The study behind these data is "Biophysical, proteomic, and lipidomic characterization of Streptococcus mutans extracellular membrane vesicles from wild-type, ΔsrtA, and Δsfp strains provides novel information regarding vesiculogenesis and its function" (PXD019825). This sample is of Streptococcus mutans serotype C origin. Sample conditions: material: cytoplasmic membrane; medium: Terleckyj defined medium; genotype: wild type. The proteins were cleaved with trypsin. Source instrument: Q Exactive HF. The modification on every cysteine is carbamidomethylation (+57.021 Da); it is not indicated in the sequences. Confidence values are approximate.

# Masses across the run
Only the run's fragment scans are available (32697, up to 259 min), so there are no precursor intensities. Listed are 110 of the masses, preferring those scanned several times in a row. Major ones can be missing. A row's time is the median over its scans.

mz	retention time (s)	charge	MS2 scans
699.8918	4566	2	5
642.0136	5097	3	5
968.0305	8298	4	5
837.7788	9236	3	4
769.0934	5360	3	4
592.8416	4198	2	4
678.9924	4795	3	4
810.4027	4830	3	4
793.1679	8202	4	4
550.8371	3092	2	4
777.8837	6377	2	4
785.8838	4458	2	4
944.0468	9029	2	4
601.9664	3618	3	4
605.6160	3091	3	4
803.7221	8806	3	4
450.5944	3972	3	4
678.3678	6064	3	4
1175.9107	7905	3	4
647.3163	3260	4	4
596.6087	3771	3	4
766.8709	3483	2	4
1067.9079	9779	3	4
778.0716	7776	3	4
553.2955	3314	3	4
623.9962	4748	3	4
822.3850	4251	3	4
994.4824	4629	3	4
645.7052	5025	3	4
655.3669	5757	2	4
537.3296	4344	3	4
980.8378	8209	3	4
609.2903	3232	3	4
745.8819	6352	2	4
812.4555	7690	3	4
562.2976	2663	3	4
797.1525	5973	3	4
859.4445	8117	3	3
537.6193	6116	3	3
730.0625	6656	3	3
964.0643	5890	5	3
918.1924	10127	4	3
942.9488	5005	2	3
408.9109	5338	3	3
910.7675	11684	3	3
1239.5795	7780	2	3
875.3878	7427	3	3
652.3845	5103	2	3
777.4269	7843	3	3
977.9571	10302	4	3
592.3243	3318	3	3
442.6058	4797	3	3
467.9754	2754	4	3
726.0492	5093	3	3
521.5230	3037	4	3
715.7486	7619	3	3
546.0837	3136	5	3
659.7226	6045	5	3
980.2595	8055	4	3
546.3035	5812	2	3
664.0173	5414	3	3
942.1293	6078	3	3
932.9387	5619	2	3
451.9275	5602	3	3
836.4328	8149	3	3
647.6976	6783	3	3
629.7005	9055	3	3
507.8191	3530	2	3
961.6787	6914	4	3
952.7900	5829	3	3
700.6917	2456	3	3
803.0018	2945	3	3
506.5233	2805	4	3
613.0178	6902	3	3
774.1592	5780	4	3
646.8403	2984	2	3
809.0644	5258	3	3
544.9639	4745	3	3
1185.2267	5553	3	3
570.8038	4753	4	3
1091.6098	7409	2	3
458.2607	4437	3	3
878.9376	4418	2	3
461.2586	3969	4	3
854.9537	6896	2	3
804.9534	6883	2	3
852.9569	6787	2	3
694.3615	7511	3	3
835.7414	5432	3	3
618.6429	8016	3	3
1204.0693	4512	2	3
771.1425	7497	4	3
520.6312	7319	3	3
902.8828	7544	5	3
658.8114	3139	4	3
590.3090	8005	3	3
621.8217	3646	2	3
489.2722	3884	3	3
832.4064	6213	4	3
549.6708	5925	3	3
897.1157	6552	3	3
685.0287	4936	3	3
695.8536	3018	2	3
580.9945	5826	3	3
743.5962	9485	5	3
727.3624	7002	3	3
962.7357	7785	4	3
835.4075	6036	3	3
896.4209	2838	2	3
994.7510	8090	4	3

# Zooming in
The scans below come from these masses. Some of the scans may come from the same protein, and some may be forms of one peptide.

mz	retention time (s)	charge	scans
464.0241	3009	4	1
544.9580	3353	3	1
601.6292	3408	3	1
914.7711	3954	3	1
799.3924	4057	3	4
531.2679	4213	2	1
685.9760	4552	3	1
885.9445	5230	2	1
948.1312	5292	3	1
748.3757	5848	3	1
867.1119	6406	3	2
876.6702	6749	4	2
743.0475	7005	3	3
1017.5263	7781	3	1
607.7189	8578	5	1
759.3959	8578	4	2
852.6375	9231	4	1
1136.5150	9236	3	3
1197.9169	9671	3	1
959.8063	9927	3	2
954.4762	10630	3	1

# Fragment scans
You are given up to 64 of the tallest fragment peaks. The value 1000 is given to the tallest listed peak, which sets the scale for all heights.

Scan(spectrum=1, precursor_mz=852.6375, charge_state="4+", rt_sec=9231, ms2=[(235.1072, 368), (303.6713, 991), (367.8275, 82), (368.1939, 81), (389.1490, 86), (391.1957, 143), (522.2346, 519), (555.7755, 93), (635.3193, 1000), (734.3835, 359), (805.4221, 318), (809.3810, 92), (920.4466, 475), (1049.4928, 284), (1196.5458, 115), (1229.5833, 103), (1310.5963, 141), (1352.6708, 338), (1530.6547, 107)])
Top candidate: GEMALGQNPVVAYMTWEGYNFEDAVIMSER (0.90)
Peak annotations:
391.20	y(3)
522.23	y(4)
635.32	y(5)
734.38	y(6)
805.42	y(7)
920.45	y(8)
1049.49	y(9)
1196.55	y(10)
1310.60	y(11)
389.15	b(4)
235.11	AY internal

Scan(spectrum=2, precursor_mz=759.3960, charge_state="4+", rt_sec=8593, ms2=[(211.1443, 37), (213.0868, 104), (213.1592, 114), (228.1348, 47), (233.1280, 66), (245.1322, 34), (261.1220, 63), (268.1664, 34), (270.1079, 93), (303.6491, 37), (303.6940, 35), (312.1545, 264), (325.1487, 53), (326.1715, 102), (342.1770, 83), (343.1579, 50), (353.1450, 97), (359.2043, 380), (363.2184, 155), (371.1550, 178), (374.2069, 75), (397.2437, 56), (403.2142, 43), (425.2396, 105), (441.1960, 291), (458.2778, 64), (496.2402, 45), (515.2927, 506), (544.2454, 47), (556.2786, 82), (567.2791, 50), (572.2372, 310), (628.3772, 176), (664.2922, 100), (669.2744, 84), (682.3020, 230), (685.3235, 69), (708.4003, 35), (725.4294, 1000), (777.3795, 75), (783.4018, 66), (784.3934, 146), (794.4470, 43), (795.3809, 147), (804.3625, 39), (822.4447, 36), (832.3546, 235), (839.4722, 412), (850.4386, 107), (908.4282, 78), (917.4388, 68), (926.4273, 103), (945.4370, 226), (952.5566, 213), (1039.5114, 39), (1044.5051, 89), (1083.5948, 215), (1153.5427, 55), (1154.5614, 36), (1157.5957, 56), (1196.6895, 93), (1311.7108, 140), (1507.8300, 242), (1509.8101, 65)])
Top candidate: IVPVEDMPYLPDGTPVDIMLNPLGVPSR (0.99)
Peak annotations:
359.20	y(3)
515.29	y(5)
628.38	y(6)
725.43	y(7)
363.22	y(7)++
839.47	y(8)
952.56	y(9)
1083.59	y(10)
1196.69	y(11)
1311.71	y(12)
1507.83	y(14)
213.16	b(2)
784.39	b(7)
1044.51	b(9)
1157.60	b(10)
342.18	y(3)-NH3
708.40	y(7)-NH3
822.44	y(8)-NH3
211.14	LP internal
213.09	PD internal
228.13	LN internal
233.13	PY-CO internal
245.13	IM internal
261.12	PY internal
268.17	PLG internal
270.11	PDG internal
312.15	PVD internal
326.17	PVE internal
371.16	PDGT internal
374.21	PYL internal
425.24	VPVE internal
441.20	PVED internal
556.28	PVDIM internal
567.28	PDGTPV internal
572.24	PVEDM internal

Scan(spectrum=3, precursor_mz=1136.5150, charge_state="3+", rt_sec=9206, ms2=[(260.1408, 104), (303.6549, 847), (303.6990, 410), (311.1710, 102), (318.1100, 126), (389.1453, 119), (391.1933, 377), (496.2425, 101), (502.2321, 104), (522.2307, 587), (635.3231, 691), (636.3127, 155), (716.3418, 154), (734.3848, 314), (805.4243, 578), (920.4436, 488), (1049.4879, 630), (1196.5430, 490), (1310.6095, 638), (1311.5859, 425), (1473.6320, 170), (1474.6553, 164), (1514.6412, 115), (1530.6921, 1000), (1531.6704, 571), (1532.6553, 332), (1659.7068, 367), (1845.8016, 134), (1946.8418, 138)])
Same neutral mass as scan 1, at another charge and at about the same time. Recurring here: that scan's y(4), y(5), y(6), y(7), y(8), y(9), y(10) and y(11).
Top candidate: GEMALGQNPVVAYMTWEGYNFEDAVIMSER (0.99)
Peak annotations:
391.19	y(3)
522.23	y(4)
635.32	y(5)
734.38	y(6)
805.42	y(7)
920.44	y(8)
1049.49	y(9)
1196.54	y(10)
1310.61	y(11)
1473.63	y(12)
1530.69	y(13)
1659.71	y(14)
1845.80	y(15)
1946.84	y(16)
318.11	b(3)
389.15	b(4)
502.23	b(5)
311.17	NPV internal

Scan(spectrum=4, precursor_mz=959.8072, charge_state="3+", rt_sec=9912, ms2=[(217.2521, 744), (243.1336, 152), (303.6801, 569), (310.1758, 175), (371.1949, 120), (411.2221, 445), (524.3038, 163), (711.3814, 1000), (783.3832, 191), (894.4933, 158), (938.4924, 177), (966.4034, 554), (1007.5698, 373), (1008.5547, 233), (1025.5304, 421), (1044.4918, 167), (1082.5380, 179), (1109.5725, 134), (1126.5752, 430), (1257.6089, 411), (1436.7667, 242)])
Top candidate: FGEM[+15.9949]EVWALEAYGASNVLQEILTYK (0.90)
Peak annotations:
310.18	y(2)
411.22	y(3)
524.30	y(4)
894.49	y(7)
1007.57	y(8)
966.40	b(8)

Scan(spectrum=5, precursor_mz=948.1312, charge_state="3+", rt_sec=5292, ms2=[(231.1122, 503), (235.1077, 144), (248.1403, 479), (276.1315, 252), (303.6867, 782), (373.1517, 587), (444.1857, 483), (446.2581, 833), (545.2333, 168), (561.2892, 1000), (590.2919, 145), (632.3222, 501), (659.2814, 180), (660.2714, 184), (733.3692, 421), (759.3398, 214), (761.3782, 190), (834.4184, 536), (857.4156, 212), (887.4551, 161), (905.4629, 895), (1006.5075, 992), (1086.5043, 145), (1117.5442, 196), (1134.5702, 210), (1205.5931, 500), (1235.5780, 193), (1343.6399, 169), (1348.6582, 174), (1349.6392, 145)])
Top candidate: no reliable match

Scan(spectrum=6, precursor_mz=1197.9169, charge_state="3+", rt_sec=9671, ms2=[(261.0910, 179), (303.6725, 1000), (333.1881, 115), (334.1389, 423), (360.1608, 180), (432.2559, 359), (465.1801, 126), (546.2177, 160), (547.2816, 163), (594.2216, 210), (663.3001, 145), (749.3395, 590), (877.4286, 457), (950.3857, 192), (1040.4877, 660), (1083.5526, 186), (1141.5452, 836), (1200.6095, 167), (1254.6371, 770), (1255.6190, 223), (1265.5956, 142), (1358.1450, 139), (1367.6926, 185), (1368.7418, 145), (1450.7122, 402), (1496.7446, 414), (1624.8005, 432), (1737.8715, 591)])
Top candidate: FGEMEVWALEAYGASNVLQEILTYKSDDVTGR (0.99)
Peak annotations:
333.19	y(3)
432.26	y(4)
547.28	y(5)
749.34	y(7)
877.43	y(8)
1040.49	y(9)
1141.55	y(10)
1254.64	y(11)
1367.69	y(12)
1496.74	y(13)
1624.80	y(14)
1737.87	y(15)
1083.55	y(20)++
1200.61	y(22)++
334.14	b(3)
465.18	b(4)
594.22	b(5)
261.09	EM internal
360.16	MEV internal

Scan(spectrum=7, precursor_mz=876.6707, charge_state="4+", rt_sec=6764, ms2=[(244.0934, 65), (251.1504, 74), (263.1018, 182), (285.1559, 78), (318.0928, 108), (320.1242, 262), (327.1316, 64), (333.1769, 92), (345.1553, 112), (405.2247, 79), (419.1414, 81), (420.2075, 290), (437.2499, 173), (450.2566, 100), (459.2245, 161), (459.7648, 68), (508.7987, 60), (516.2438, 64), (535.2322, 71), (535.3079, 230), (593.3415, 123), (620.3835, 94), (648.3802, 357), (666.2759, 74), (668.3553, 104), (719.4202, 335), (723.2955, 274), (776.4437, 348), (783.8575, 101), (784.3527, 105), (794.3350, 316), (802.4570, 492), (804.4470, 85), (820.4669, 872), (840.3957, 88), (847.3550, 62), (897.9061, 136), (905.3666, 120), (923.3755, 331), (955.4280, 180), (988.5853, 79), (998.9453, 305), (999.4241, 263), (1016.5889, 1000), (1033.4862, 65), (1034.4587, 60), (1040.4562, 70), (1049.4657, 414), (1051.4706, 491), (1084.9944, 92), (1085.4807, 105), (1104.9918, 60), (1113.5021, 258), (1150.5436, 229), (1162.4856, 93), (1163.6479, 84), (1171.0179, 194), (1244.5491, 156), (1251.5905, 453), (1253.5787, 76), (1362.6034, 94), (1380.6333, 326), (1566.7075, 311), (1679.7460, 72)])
Top candidate: NLGIHIATPVFDGATSDDLWETVKEAGMDSDAK (0.99)
Peak annotations:
333.18	y(3)
420.21	y(4)
535.23	y(5)
666.28	y(6)
723.30	y(7)
794.34	y(8)
923.38	y(9)
1051.47	y(10)
1150.54	y(11)
1251.59	y(12)
1380.63	y(13)
1566.71	y(14)
783.86	y(14)++
840.40	y(15)++
897.91	y(16)++
955.43	y(17)++
998.95	y(18)++
1049.47	y(19)++
1084.99	y(20)++
1113.50	y(21)++
1171.02	y(22)++
1244.55	y(23)++
285.16	b(3)
648.38	b(6)
719.42	b(7)
820.47	b(8)
1016.59	b(10)
508.80	b(10)++
1163.65	b(11)
668.36	b(13)++
905.37	y(9)-H2O
1034.46	y(10)-NH3
1362.60	y(13)-H2O
1040.46	y(19)-H2O++
1104.99	y(21)-NH3++
1162.49	y(22)-NH3++
802.46	b(8)-H2O
450.26	b(9)-H2O++
620.38	a(6)
244.09	DGA internal
251.15	IH internal
263.10	FD internal
318.09	SDD internal
320.12	FDG internal
419.14	TSDD internal
459.22	PVFD internal
516.24	WETV internal
784.35	y(14)++ iso1

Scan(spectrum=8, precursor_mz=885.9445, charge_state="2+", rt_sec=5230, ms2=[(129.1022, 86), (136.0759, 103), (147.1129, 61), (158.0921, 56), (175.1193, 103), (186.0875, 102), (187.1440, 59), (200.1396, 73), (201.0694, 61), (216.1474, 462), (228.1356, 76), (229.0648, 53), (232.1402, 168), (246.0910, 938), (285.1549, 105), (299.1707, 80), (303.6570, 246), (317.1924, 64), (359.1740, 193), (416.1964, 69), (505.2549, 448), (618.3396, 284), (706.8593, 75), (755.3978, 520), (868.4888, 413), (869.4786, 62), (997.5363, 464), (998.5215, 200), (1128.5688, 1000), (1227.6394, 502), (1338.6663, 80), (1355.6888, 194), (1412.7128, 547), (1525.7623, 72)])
Top candidate: MNIGQVMELHLGMAAR (0.99)
Peak annotations:
175.12	y(1)
317.19	y(3)
505.25	y(5)
618.34	y(6)
755.40	y(7)
868.49	y(8)
997.54	y(9)
1128.57	y(10)
1227.64	y(11)
1355.69	y(12)
1412.71	y(13)
706.86	y(13)++
246.09	b(2)
359.17	b(3)
416.20	b(4)
158.09	y(1)-NH3
1338.67	y(12)-NH3
229.06	b(2)-NH3
186.09	GQ internal
200.14	NI-CO internal
228.14	NI internal
285.15	NIG internal
299.17	IGQ internal

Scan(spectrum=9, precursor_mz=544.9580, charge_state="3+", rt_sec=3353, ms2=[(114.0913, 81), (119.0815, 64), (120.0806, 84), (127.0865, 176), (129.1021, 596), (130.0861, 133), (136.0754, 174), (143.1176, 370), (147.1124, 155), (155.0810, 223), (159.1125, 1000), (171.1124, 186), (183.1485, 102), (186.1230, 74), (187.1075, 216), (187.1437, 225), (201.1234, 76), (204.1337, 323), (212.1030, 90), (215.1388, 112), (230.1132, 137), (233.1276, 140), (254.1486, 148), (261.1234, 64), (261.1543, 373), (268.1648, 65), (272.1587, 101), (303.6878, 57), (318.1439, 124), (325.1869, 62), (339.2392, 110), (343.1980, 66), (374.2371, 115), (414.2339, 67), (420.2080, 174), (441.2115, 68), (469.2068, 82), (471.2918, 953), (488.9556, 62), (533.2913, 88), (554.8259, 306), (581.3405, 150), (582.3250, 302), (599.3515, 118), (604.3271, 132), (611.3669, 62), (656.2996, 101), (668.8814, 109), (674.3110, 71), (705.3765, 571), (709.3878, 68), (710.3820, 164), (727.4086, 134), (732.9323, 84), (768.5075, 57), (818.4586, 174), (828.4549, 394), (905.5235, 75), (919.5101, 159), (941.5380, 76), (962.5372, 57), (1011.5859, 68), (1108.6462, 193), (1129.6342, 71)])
Top candidate: SVGPYSTITQQPLGGK (0.99)
Peak annotations:
147.11	y(1)
204.13	y(2)
261.15	y(3)
374.24	y(4)
471.29	y(5)
599.35	y(6)
727.41	y(7)
828.45	y(8)
941.54	y(9)
187.11	b(2)
129.10	y(1)-H2O
130.09	y(1)-NH3
186.12	y(2)-H2O
582.33	y(6)-NH3
710.38	y(7)-NH3
674.31	b(7)-H2O
159.11	a(2)
127.09	GP-CO internal
155.08	GP internal
187.14	TI-CO internal
212.10	TQ-H2O internal
215.14	TI internal
230.11	TQ internal
233.13	PY-CO internal
254.15	VGP internal
261.12	PY internal
268.16	PLG internal
318.14	GPY internal
325.19	PLGG internal
343.20	ITQ internal
136.08	Imm-Y
Another precursor seems to contribute: GLTITAITDGK/2 at m/z 545.31, with b(2) 171.11, b(3) 272.16, y(4) 420.21, y(5) 533.29, y(6) 604.33, y(7) 705.38, y(8) 818.46, y(9) 919.51

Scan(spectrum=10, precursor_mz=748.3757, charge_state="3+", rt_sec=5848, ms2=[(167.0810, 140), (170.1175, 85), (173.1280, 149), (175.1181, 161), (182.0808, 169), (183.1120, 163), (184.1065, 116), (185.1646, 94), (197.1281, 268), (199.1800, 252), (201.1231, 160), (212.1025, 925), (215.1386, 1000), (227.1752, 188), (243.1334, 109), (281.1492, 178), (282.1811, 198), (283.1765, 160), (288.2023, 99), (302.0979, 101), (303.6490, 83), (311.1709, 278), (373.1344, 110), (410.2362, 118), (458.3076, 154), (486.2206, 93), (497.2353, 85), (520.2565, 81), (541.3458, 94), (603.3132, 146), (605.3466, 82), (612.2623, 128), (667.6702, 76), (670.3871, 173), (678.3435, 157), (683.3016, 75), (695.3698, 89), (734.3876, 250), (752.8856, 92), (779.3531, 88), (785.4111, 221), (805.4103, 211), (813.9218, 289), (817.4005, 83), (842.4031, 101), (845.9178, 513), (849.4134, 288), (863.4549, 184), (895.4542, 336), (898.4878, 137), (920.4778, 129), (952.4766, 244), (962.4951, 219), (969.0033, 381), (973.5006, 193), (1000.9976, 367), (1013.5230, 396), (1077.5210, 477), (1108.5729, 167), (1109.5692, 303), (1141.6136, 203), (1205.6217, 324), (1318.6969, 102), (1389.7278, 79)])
Top candidate: EIPNVGEDALKDLDEM[+15.9949]GIIR (0.99)
Peak annotations:
175.12	y(1)
288.20	y(2)
458.31	y(4)
605.35	y(5)
734.39	y(6)
849.41	y(7)
962.50	y(8)
1077.52	y(9)
1205.62	y(10)
603.31	y(10)++
1318.70	y(11)
1389.73	y(12)
695.37	y(12)++
752.89	y(13)++
817.40	y(14)++
845.92	y(15)++
895.45	y(16)++
952.48	y(17)++
1001.00	y(18)++
667.67	y(18)+++
243.13	b(2)
541.35	y(5)-CH4SO
670.39	y(6)-CH4SO
785.41	y(7)-CH4SO
1013.52	y(9)-CH4SO
1141.61	y(10)-CH4SO
813.92	y(15)-CH4SO++
863.45	y(16)-CH4SO++
920.48	y(17)-CH4SO++
969.00	y(18)-CH4SO++
215.14	a(2)
302.10	GED internal
311.17	PNV internal
373.13	GEDA internal
497.24	PNVGE internal
612.26	PNVGED internal

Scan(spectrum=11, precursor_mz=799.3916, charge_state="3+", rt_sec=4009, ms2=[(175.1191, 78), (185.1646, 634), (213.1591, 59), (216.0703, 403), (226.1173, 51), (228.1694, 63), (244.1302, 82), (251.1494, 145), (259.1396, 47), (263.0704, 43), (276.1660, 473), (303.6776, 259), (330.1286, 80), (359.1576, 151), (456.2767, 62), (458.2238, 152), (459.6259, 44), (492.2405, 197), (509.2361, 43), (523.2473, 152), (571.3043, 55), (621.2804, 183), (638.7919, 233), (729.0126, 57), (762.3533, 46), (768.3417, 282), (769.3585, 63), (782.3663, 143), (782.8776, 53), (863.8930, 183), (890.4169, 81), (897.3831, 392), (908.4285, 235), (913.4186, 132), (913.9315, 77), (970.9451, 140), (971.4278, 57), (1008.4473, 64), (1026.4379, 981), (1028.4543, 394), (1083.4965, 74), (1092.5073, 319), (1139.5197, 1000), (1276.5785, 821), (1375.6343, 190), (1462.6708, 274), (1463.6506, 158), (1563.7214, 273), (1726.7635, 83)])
Top candidate: LVKDDVYTSVHLEEFESETR (0.99)
Peak annotations:
175.12	y(1)
276.17	y(2)
492.24	y(4)
621.28	y(5)
768.34	y(6)
897.38	y(7)
1026.44	y(8)
1139.52	y(9)
1276.58	y(10)
638.79	y(10)++
1375.63	y(11)
1462.67	y(12)
1563.72	y(13)
782.37	y(13)++
1726.76	y(14)
863.89	y(14)++
913.42	y(15)++
970.95	y(16)++
1028.45	y(17)++
1092.51	y(18)++
213.16	b(2)
456.28	b(4)
571.30	b(5)
259.14	y(2)-NH3
1083.50	y(18)-H2O++
185.16	a(2)
228.17	VK internal
244.13	KD internal
251.15	HL internal
330.13	DDV internal
359.16	KDD internal
458.22	VKDD internal
509.24	HLEE internal

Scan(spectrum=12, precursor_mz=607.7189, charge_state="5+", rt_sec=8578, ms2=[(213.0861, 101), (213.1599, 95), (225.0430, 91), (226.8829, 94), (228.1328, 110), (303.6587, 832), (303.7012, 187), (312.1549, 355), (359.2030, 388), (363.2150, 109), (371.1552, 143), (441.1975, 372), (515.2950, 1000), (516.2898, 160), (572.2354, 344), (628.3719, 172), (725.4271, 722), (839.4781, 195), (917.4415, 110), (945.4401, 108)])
Same neutral mass as scan 2, in a different charge state and at about the same time. The peaks in common include that scan's b(2), y(3), y(5), y(6), y(7), y(7)++ and y(8).
Top candidate: IVPVEDMPYLPDGTPVDIMLNPLGVPSR (0.60); none of these (0.40)
Peak annotations:
359.20	y(3)
515.30	y(5)
628.37	y(6)
725.43	y(7)
363.22	y(7)++
839.48	y(8)
213.16	b(2)
213.09	PD internal
228.13	LN internal
312.15	PVD internal
371.16	PDGT internal
441.20	PVED internal
572.24	PVEDM internal

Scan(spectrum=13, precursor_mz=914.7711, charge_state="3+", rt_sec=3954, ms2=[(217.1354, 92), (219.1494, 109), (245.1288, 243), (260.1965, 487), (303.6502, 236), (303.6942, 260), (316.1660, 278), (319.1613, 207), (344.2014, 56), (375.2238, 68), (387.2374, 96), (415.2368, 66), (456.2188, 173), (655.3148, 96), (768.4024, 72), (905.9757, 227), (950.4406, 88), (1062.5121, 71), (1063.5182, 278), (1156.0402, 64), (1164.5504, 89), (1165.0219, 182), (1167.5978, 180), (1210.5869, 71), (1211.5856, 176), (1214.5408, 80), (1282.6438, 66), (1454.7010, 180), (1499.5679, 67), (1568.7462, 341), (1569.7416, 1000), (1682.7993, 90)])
Top candidate: APFVGTGMEYQAAHDSGAAIIAQHN[+0.9840]GK (0.85); none of these (0.15)
Peak annotations:
319.16	y(3)
456.22	y(4)
655.31	y(6)
768.40	y(7)
1167.60	y(12)
1282.64	y(13)
1164.55	y(23)++
316.17	b(3)
415.24	b(4)
1156.04	y(23)-NH3++
387.24	a(4)

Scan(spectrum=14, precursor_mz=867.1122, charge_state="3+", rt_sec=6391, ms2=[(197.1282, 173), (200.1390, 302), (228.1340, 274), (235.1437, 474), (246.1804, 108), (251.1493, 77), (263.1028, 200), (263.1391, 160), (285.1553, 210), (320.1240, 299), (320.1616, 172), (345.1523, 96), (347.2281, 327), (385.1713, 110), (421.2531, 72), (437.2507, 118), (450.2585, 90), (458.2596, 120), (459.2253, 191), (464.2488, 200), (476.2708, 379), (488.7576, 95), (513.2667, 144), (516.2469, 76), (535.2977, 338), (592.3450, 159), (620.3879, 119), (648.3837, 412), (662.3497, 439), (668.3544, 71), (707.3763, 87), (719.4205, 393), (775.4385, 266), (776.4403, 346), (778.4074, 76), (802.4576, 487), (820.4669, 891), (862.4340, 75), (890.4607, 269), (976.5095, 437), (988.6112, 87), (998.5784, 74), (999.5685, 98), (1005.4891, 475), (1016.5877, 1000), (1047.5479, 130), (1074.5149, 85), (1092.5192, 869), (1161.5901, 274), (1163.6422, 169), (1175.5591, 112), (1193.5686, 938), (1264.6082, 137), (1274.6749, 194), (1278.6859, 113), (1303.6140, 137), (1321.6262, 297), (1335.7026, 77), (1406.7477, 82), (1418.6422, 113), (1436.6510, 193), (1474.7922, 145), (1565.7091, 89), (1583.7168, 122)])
Relative to scan 7, the neutral mass is about 904.34 Da lighter. Recurring here: scan 7's b(3), b(6), b(7), b(8), b(10) and b(13)++.
Top candidate: NLGIHIATPVFDGATSDDLWETVK (0.90)
Peak annotations:
246.18	y(2)
347.23	y(3)
476.27	y(4)
662.35	y(5)
775.44	y(6)
890.46	y(7)
1005.49	y(8)
1092.52	y(9)
1193.57	y(10)
1264.61	y(11)
1321.63	y(12)
1436.65	y(13)
1583.72	y(14)
228.13	b(2)
285.16	b(3)
535.30	b(5)
648.38	b(6)
719.42	b(7)
820.47	b(8)
1016.59	b(10)
1278.69	b(12)
1335.70	b(13)
668.35	b(13)++
1406.75	b(14)
458.26	y(4)-H2O
1074.51	y(9)-H2O
1175.56	y(10)-H2O
1303.61	y(12)-H2O
1418.64	y(13)-H2O
1565.71	y(14)-H2O
802.46	b(8)-H2O
450.26	b(9)-H2O++
998.58	b(10)-H2O
999.57	b(10)-NH3
200.14	a(2)
620.39	a(6)
197.13	PV internal
251.15	IH internal
263.10	FD internal
320.12	FDG internal
421.25	LGIH internal
459.23	PVFD internal
516.25	WETV internal
Another precursor seems to contribute: YVGLNLSDYVSIINAPTADKPYGK/3 at m/z 866.79, with b(2) 263.14, b(3) 320.16, y(4) 464.25, y(5) 592.35, y(6) 707.38, y(7) 778.41, b(8) 862.43, y(9) 976.51, y(10) 1047.55, y(11) 1161.59, y(12) 1274.67, y(14) 1474.79

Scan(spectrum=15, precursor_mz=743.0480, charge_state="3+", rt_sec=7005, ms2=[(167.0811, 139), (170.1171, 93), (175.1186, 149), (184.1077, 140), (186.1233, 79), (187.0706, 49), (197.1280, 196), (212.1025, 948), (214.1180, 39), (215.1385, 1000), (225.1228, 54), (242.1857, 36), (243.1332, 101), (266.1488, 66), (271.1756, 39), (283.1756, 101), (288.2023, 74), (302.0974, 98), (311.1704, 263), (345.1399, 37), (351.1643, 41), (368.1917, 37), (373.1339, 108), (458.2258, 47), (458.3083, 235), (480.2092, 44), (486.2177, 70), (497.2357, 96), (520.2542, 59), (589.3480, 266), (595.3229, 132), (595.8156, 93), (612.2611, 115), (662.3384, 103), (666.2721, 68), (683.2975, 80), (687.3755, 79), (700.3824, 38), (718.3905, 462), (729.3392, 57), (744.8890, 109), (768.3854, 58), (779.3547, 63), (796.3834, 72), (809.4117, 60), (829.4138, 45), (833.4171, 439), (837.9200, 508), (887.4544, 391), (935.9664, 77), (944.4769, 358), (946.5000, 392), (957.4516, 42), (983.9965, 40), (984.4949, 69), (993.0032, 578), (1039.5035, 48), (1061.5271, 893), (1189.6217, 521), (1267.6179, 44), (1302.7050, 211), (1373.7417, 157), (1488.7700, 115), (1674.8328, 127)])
Relative to scan 10, the neutral mass is about 15.98 Da lighter. Shared peaks include scan 10's b(2), y(1), y(2) and y(4). Moved by the same mass: scan 10's y(6) to 718.39, y(7) to 833.42, y(8) to 946.50, y(9) to 1061.53, y(10) to 1189.62.
Top candidate: EIPNVGEDALKDLDEMGIIR (0.99)
Peak annotations:
175.12	y(1)
288.20	y(2)
458.31	y(4)
589.35	y(5)
718.39	y(6)
833.42	y(7)
946.50	y(8)
1061.53	y(9)
1189.62	y(10)
1302.71	y(11)
1373.74	y(12)
687.38	y(12)++
1488.77	y(13)
744.89	y(13)++
809.41	y(14)++
1674.83	y(15)
837.92	y(15)++
887.45	y(16)++
944.48	y(17)++
993.00	y(18)++
662.34	y(18)+++
243.13	b(2)
271.18	y(2)-NH3
700.38	y(6)-H2O
829.41	y(15)-NH3++
935.97	y(17)-NH3++
984.00	y(18)-H2O++
984.49	y(18)-NH3++
225.12	b(2)-H2O
215.14	a(2)
184.11	PN-CO internal
186.12	NV-CO internal
187.07	GE internal
212.10	PN internal
214.12	NV internal
242.19	LK internal
302.10	GED internal
311.17	PNV internal
368.19	PNVG internal
373.13	GEDA internal
497.24	PNVGE internal
612.26	PNVGED internal

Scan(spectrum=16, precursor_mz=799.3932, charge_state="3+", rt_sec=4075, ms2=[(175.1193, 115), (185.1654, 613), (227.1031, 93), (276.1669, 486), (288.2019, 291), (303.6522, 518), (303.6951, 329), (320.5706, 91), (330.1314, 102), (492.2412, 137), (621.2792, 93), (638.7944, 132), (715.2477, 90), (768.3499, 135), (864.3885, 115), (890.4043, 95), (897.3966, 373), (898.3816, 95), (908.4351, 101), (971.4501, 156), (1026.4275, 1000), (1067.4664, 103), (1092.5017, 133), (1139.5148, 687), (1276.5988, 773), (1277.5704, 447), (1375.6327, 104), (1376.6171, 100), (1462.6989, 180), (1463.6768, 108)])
The same precursor as scan 11. The peaks in common include scan 11's y(7), y(8), y(9), y(10), y(10)++, y(11), y(12) and y(18)++.
Top candidate: LVKDDVYTSVHLEEFESETR (0.99)
Peak annotations:
175.12	y(1)
276.17	y(2)
492.24	y(4)
621.28	y(5)
768.35	y(6)
897.40	y(7)
1026.43	y(8)
1139.51	y(9)
1276.60	y(10)
638.79	y(10)++
1375.63	y(11)
1462.70	y(12)
1092.50	y(18)++
185.17	a(2)
330.13	DDV internal

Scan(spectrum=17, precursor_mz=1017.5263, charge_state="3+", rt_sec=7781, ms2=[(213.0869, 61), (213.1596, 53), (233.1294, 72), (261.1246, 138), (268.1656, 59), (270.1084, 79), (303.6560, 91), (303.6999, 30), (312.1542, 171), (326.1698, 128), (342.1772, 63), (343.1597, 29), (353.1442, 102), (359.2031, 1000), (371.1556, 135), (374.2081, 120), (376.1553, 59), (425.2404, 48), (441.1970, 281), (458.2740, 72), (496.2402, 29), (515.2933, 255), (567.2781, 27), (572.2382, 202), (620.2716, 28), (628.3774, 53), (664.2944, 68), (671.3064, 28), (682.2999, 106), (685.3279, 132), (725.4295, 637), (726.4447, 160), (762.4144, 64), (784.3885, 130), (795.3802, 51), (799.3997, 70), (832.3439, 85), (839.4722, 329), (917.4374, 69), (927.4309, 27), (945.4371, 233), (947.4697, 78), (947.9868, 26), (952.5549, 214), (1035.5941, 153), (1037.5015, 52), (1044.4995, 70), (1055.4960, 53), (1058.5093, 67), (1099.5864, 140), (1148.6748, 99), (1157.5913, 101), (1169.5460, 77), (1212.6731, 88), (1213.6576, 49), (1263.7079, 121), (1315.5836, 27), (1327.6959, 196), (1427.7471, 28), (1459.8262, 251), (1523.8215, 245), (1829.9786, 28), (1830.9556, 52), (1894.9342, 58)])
Relative to scan 2, this peptide measures about 16.00 Da heavier. Recurring here: that scan's b(9), b(10), y(3), y(5), y(6), y(7), y(8) and y(9). Shifted by that mass: that scan's y(10) to 1099.59, y(11) to 1212.67, y(12) to 1327.70, y(14) to 1523.82.
Top candidate: IVPVEDMPYLPDGTPVDIM[+15.9949]LNPLGVPSR (0.99)
Peak annotations:
359.20	y(3)
458.27	y(4)
515.29	y(5)
628.38	y(6)
725.43	y(7)
839.47	y(8)
952.55	y(9)
1099.59	y(10)
1212.67	y(11)
1327.70	y(12)
1523.82	y(14)
762.41	y(14)++
213.16	b(2)
784.39	b(7)
1044.50	b(9)
1157.59	b(10)
342.18	y(3)-NH3
1035.59	y(10)-CH4SO
1148.67	y(11)-CH4SO
1263.71	y(12)-CH4SO
1459.83	y(14)-CH4SO
1829.98	y(18)-CH4SO
213.09	PD internal
233.13	PY-CO internal
261.12	PY internal
268.17	PLG internal
270.11	PDG internal
312.15	PVD internal
326.17	PVE internal
371.16	PDGT internal
374.21	PYL internal
376.16	DIM[+15.9949] internal
425.24	VPVE internal
441.20	PVED internal
567.28	PDGTPV internal
572.24	PVEDM internal

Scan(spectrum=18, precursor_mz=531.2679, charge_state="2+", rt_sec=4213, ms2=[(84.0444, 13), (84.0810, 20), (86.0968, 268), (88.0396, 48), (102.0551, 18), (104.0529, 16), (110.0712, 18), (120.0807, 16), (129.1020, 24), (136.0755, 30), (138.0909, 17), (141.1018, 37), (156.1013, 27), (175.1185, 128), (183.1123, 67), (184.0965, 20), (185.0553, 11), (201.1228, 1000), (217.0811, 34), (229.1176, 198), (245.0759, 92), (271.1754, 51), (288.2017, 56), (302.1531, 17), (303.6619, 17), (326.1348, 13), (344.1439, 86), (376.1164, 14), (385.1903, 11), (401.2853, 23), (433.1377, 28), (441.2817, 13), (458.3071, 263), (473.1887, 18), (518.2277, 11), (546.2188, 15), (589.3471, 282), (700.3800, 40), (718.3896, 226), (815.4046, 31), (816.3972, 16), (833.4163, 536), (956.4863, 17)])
Against scan 15, the neutral mass is about 1165.60 Da lighter. The peaks in common include that scan's y(1), y(2), y(4), y(5), y(6) and y(7).
Top candidate: DLDEMGIIR (0.99)
Peak annotations:
175.12	y(1)
288.20	y(2)
401.29	y(3)
458.31	y(4)
589.35	y(5)
718.39	y(6)
833.42	y(7)
229.12	b(2)
344.14	b(3)
473.19	b(4)
271.18	y(2)-NH3
441.28	y(4)-NH3
700.38	y(6)-H2O
815.40	y(7)-H2O
816.40	y(7)-NH3
326.13	b(3)-H2O
88.04	a(1)
201.12	a(2)
217.08	DE-CO internal
245.08	DE internal
302.15	MGI internal
376.12	DEM internal
433.14	DEMG internal
84.04	Imm-E-H2O
86.10	Imm-L/I
102.06	Imm-E
104.05	Imm-M

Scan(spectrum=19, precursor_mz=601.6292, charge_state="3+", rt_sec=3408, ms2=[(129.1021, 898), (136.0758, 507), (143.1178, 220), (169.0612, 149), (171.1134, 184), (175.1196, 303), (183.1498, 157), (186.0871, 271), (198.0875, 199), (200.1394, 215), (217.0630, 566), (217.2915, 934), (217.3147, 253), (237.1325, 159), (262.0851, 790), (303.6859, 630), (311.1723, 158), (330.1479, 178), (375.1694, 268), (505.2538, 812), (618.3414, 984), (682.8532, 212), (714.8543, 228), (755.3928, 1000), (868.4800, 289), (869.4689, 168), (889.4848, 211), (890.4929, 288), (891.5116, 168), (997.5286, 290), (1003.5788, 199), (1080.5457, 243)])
Compared with scan 8, this peptide measures about 31.99 Da heavier. The peaks in common include that scan's y(1), y(5), y(6), y(7), y(8) and y(9).
Top candidate: M[+15.9949]NIGQVM[+15.9949]ELHLGMAAR (0.99)
Peak annotations:
175.12	y(1)
505.25	y(5)
618.34	y(6)
755.39	y(7)
868.48	y(8)
997.53	y(9)
714.85	y(13)++
262.09	b(2)
375.17	b(3)
682.85	y(13)-CH4SO++
198.09	b(2)-CH4SO
311.17	b(3)-CH4SO
143.12	IG-CO internal
171.11	IG internal
186.09	GQ internal

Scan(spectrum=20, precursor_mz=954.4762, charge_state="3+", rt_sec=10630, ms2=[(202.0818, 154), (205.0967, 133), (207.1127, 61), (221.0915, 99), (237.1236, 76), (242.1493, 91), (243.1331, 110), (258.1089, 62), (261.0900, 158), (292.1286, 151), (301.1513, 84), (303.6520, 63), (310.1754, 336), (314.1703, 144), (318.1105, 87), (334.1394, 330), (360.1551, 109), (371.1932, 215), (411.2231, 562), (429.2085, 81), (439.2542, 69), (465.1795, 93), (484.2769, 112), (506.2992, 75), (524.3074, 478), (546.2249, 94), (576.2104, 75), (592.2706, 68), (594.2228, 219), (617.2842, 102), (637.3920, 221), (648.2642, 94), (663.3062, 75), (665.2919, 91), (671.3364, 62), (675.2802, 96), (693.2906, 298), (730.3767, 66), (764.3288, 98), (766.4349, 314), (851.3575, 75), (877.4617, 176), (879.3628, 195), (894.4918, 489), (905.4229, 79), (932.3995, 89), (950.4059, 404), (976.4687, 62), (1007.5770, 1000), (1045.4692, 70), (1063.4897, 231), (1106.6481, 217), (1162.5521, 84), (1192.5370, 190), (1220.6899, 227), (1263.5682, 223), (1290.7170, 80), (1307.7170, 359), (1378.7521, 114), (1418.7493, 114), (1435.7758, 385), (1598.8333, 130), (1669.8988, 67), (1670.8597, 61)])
Relative to scan 4, this peptide measures about 15.99 Da lighter. The peaks in common include that scan's y(2), y(3), y(4), y(7) and y(8). Shifted by that mass: that scan's b(8) to 950.41.
Top candidate: FGEMEVWALEAYGASNVLQEILTYK (0.99)
Peak annotations:
310.18	y(2)
411.22	y(3)
524.31	y(4)
637.39	y(5)
766.43	y(6)
894.49	y(7)
1007.58	y(8)
1106.65	y(9)
1220.69	y(10)
1307.72	y(11)
1378.75	y(12)
1435.78	y(13)
1598.83	y(14)
205.10	b(2)
334.14	b(3)
465.18	b(4)
594.22	b(5)
693.29	b(6)
879.36	b(7)
950.41	b(8)
1063.49	b(9)
1192.54	b(10)
1263.57	b(11)
506.30	y(4)-H2O
877.46	y(7)-NH3
1418.75	y(13)-NH3
576.21	b(5)-H2O
675.28	b(6)-H2O
932.40	b(8)-H2O
665.29	a(6)
202.08	SN internal
221.09	YG internal
242.15	LQ internal
243.13	LE internal
258.11	QE internal
261.09	EM internal
292.13	AYG internal
301.15	SNV internal
314.17	ALE internal
318.11	GEM internal
360.16	MEV internal
371.19	LQE internal
484.28	LQEI internal

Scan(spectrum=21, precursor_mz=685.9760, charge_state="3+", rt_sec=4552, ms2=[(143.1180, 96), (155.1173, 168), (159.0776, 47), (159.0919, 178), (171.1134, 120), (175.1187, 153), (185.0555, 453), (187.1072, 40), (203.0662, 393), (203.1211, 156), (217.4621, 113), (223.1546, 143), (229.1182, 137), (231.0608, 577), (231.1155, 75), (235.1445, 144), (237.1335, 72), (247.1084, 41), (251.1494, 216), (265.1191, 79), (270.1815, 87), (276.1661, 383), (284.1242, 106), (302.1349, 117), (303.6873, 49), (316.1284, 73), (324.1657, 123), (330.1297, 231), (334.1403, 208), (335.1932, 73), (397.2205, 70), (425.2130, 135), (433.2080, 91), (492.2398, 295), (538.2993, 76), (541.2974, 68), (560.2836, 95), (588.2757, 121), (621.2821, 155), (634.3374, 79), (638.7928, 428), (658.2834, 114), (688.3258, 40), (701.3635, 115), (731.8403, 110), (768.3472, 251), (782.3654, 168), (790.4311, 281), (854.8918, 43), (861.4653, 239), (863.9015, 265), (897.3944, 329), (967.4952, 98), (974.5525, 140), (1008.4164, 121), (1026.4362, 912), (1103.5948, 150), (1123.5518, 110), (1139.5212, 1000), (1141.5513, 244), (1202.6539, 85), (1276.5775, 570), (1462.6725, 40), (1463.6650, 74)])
Compared with scan 11, the neutral mass is about 340.25 Da lighter. The peaks in common include that scan's y(7), y(8), y(9), y(10), y(10)++, y(12), y(13)++ and y(14)++. Moved by the same mass: scan 11's b(5) to 231.06 (b(2) here).
Top candidate: DDVYTSVHLEEFESETR (0.99)
Peak annotations:
175.12	y(1)
276.17	y(2)
492.24	y(4)
621.28	y(5)
768.35	y(6)
897.39	y(7)
1026.44	y(8)
1139.52	y(9)
1276.58	y(10)
638.79	y(10)++
688.33	y(11)++
1462.67	y(12)
731.84	y(12)++
782.37	y(13)++
863.90	y(14)++
231.06	b(2)
330.13	b(3)
1008.42	y(8)-H2O
854.89	y(14)-H2O++
203.07	a(2)
302.13	a(3)
187.11	SV internal
223.15	HL-CO internal
237.13	VH internal
247.11	YT-H2O internal
251.15	HL internal
265.12	YT internal
324.17	SVH internal
425.21	TSVH internal
Another precursor seems to contribute: AVVELAGVADITSK/2 at m/z 686.89, with b(2) 171.11, b(3) 270.18, y(3) 335.19, y(6) 634.34, y(8) 790.43, y(9) 861.47, y(10) 974.55, y(11) 1103.59, y(12) 1202.65

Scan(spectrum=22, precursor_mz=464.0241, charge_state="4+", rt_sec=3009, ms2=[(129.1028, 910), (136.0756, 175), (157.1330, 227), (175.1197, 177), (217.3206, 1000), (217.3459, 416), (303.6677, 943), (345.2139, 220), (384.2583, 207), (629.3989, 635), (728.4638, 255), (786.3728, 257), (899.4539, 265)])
Top candidate: IGAEVKEGDILVGKVTPK (0.60); none of these (0.40)
Peak annotations:
345.21	y(3)
629.40	y(6)
728.46	y(7)
899.45	b(9)
129.10	y(1)-H2O
384.26	VGKV internal

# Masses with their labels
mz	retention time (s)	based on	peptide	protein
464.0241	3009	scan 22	IGAEVKEGDILVGKVTPK (uncertain)	rpoB, if the peptide is right
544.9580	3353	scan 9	SVGPYSTITQQPLGGK	rpoB
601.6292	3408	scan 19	M[+15.9949]NIGQVM[+15.9949]ELHLGMAAR	rpoB
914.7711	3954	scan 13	APFVGTGMEYQAAHDSGAAIIAQHN[+0.9840]GK	rpoB
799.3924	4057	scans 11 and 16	LVKDDVYTSVHLEEFESETR	rpoB
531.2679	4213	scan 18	DLDEMGIIR	rpoB
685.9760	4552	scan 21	DDVYTSVHLEEFESETR	rpoB
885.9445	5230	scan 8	MNIGQVMELHLGMAAR	rpoB
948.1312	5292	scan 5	unknown	-
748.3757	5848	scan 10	EIPNVGEDALKDLDEM[+15.9949]GIIR	rpoB
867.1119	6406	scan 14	NLGIHIATPVFDGATSDDLWETVK	rpoB
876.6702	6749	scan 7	NLGIHIATPVFDGATSDDLWETVKEAGMDSDAK	rpoB
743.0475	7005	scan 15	EIPNVGEDALKDLDEMGIIR	rpoB
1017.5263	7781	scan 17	IVPVEDMPYLPDGTPVDIM[+15.9949]LNPLGVPSR	rpoB
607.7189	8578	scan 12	IVPVEDMPYLPDGTPVDIMLNPLGVPSR (uncertain)	rpoB, if the peptide is right
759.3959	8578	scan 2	IVPVEDMPYLPDGTPVDIMLNPLGVPSR	rpoB
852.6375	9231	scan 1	GEMALGQNPVVAYMTWEGYNFEDAVIMSER	rpoB
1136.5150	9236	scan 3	GEMALGQNPVVAYMTWEGYNFEDAVIMSER	rpoB
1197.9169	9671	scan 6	FGEMEVWALEAYGASNVLQEILTYKSDDVTGR	rpoB
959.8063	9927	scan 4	FGEM[+15.9949]EVWALEAYGASNVLQEILTYK	rpoB
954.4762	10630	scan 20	FGEMEVWALEAYGASNVLQEILTYK	rpoB

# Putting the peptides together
- Scans 1, 2, 3, 4, 6, 7, 8, 9, 10, 11, 13, 14, 15, 16, 17, 18, 19, 20 and 21: 13 peptides of DNA-directed RNA polymerase subunit beta (rpoB, Q8DS46). These scans cover residues 659-685, 747-796, 808-827, 934-1010, 1048-1063 and 1071-1102 of its 1187 residues. Scans 12 and 22 may belong here too.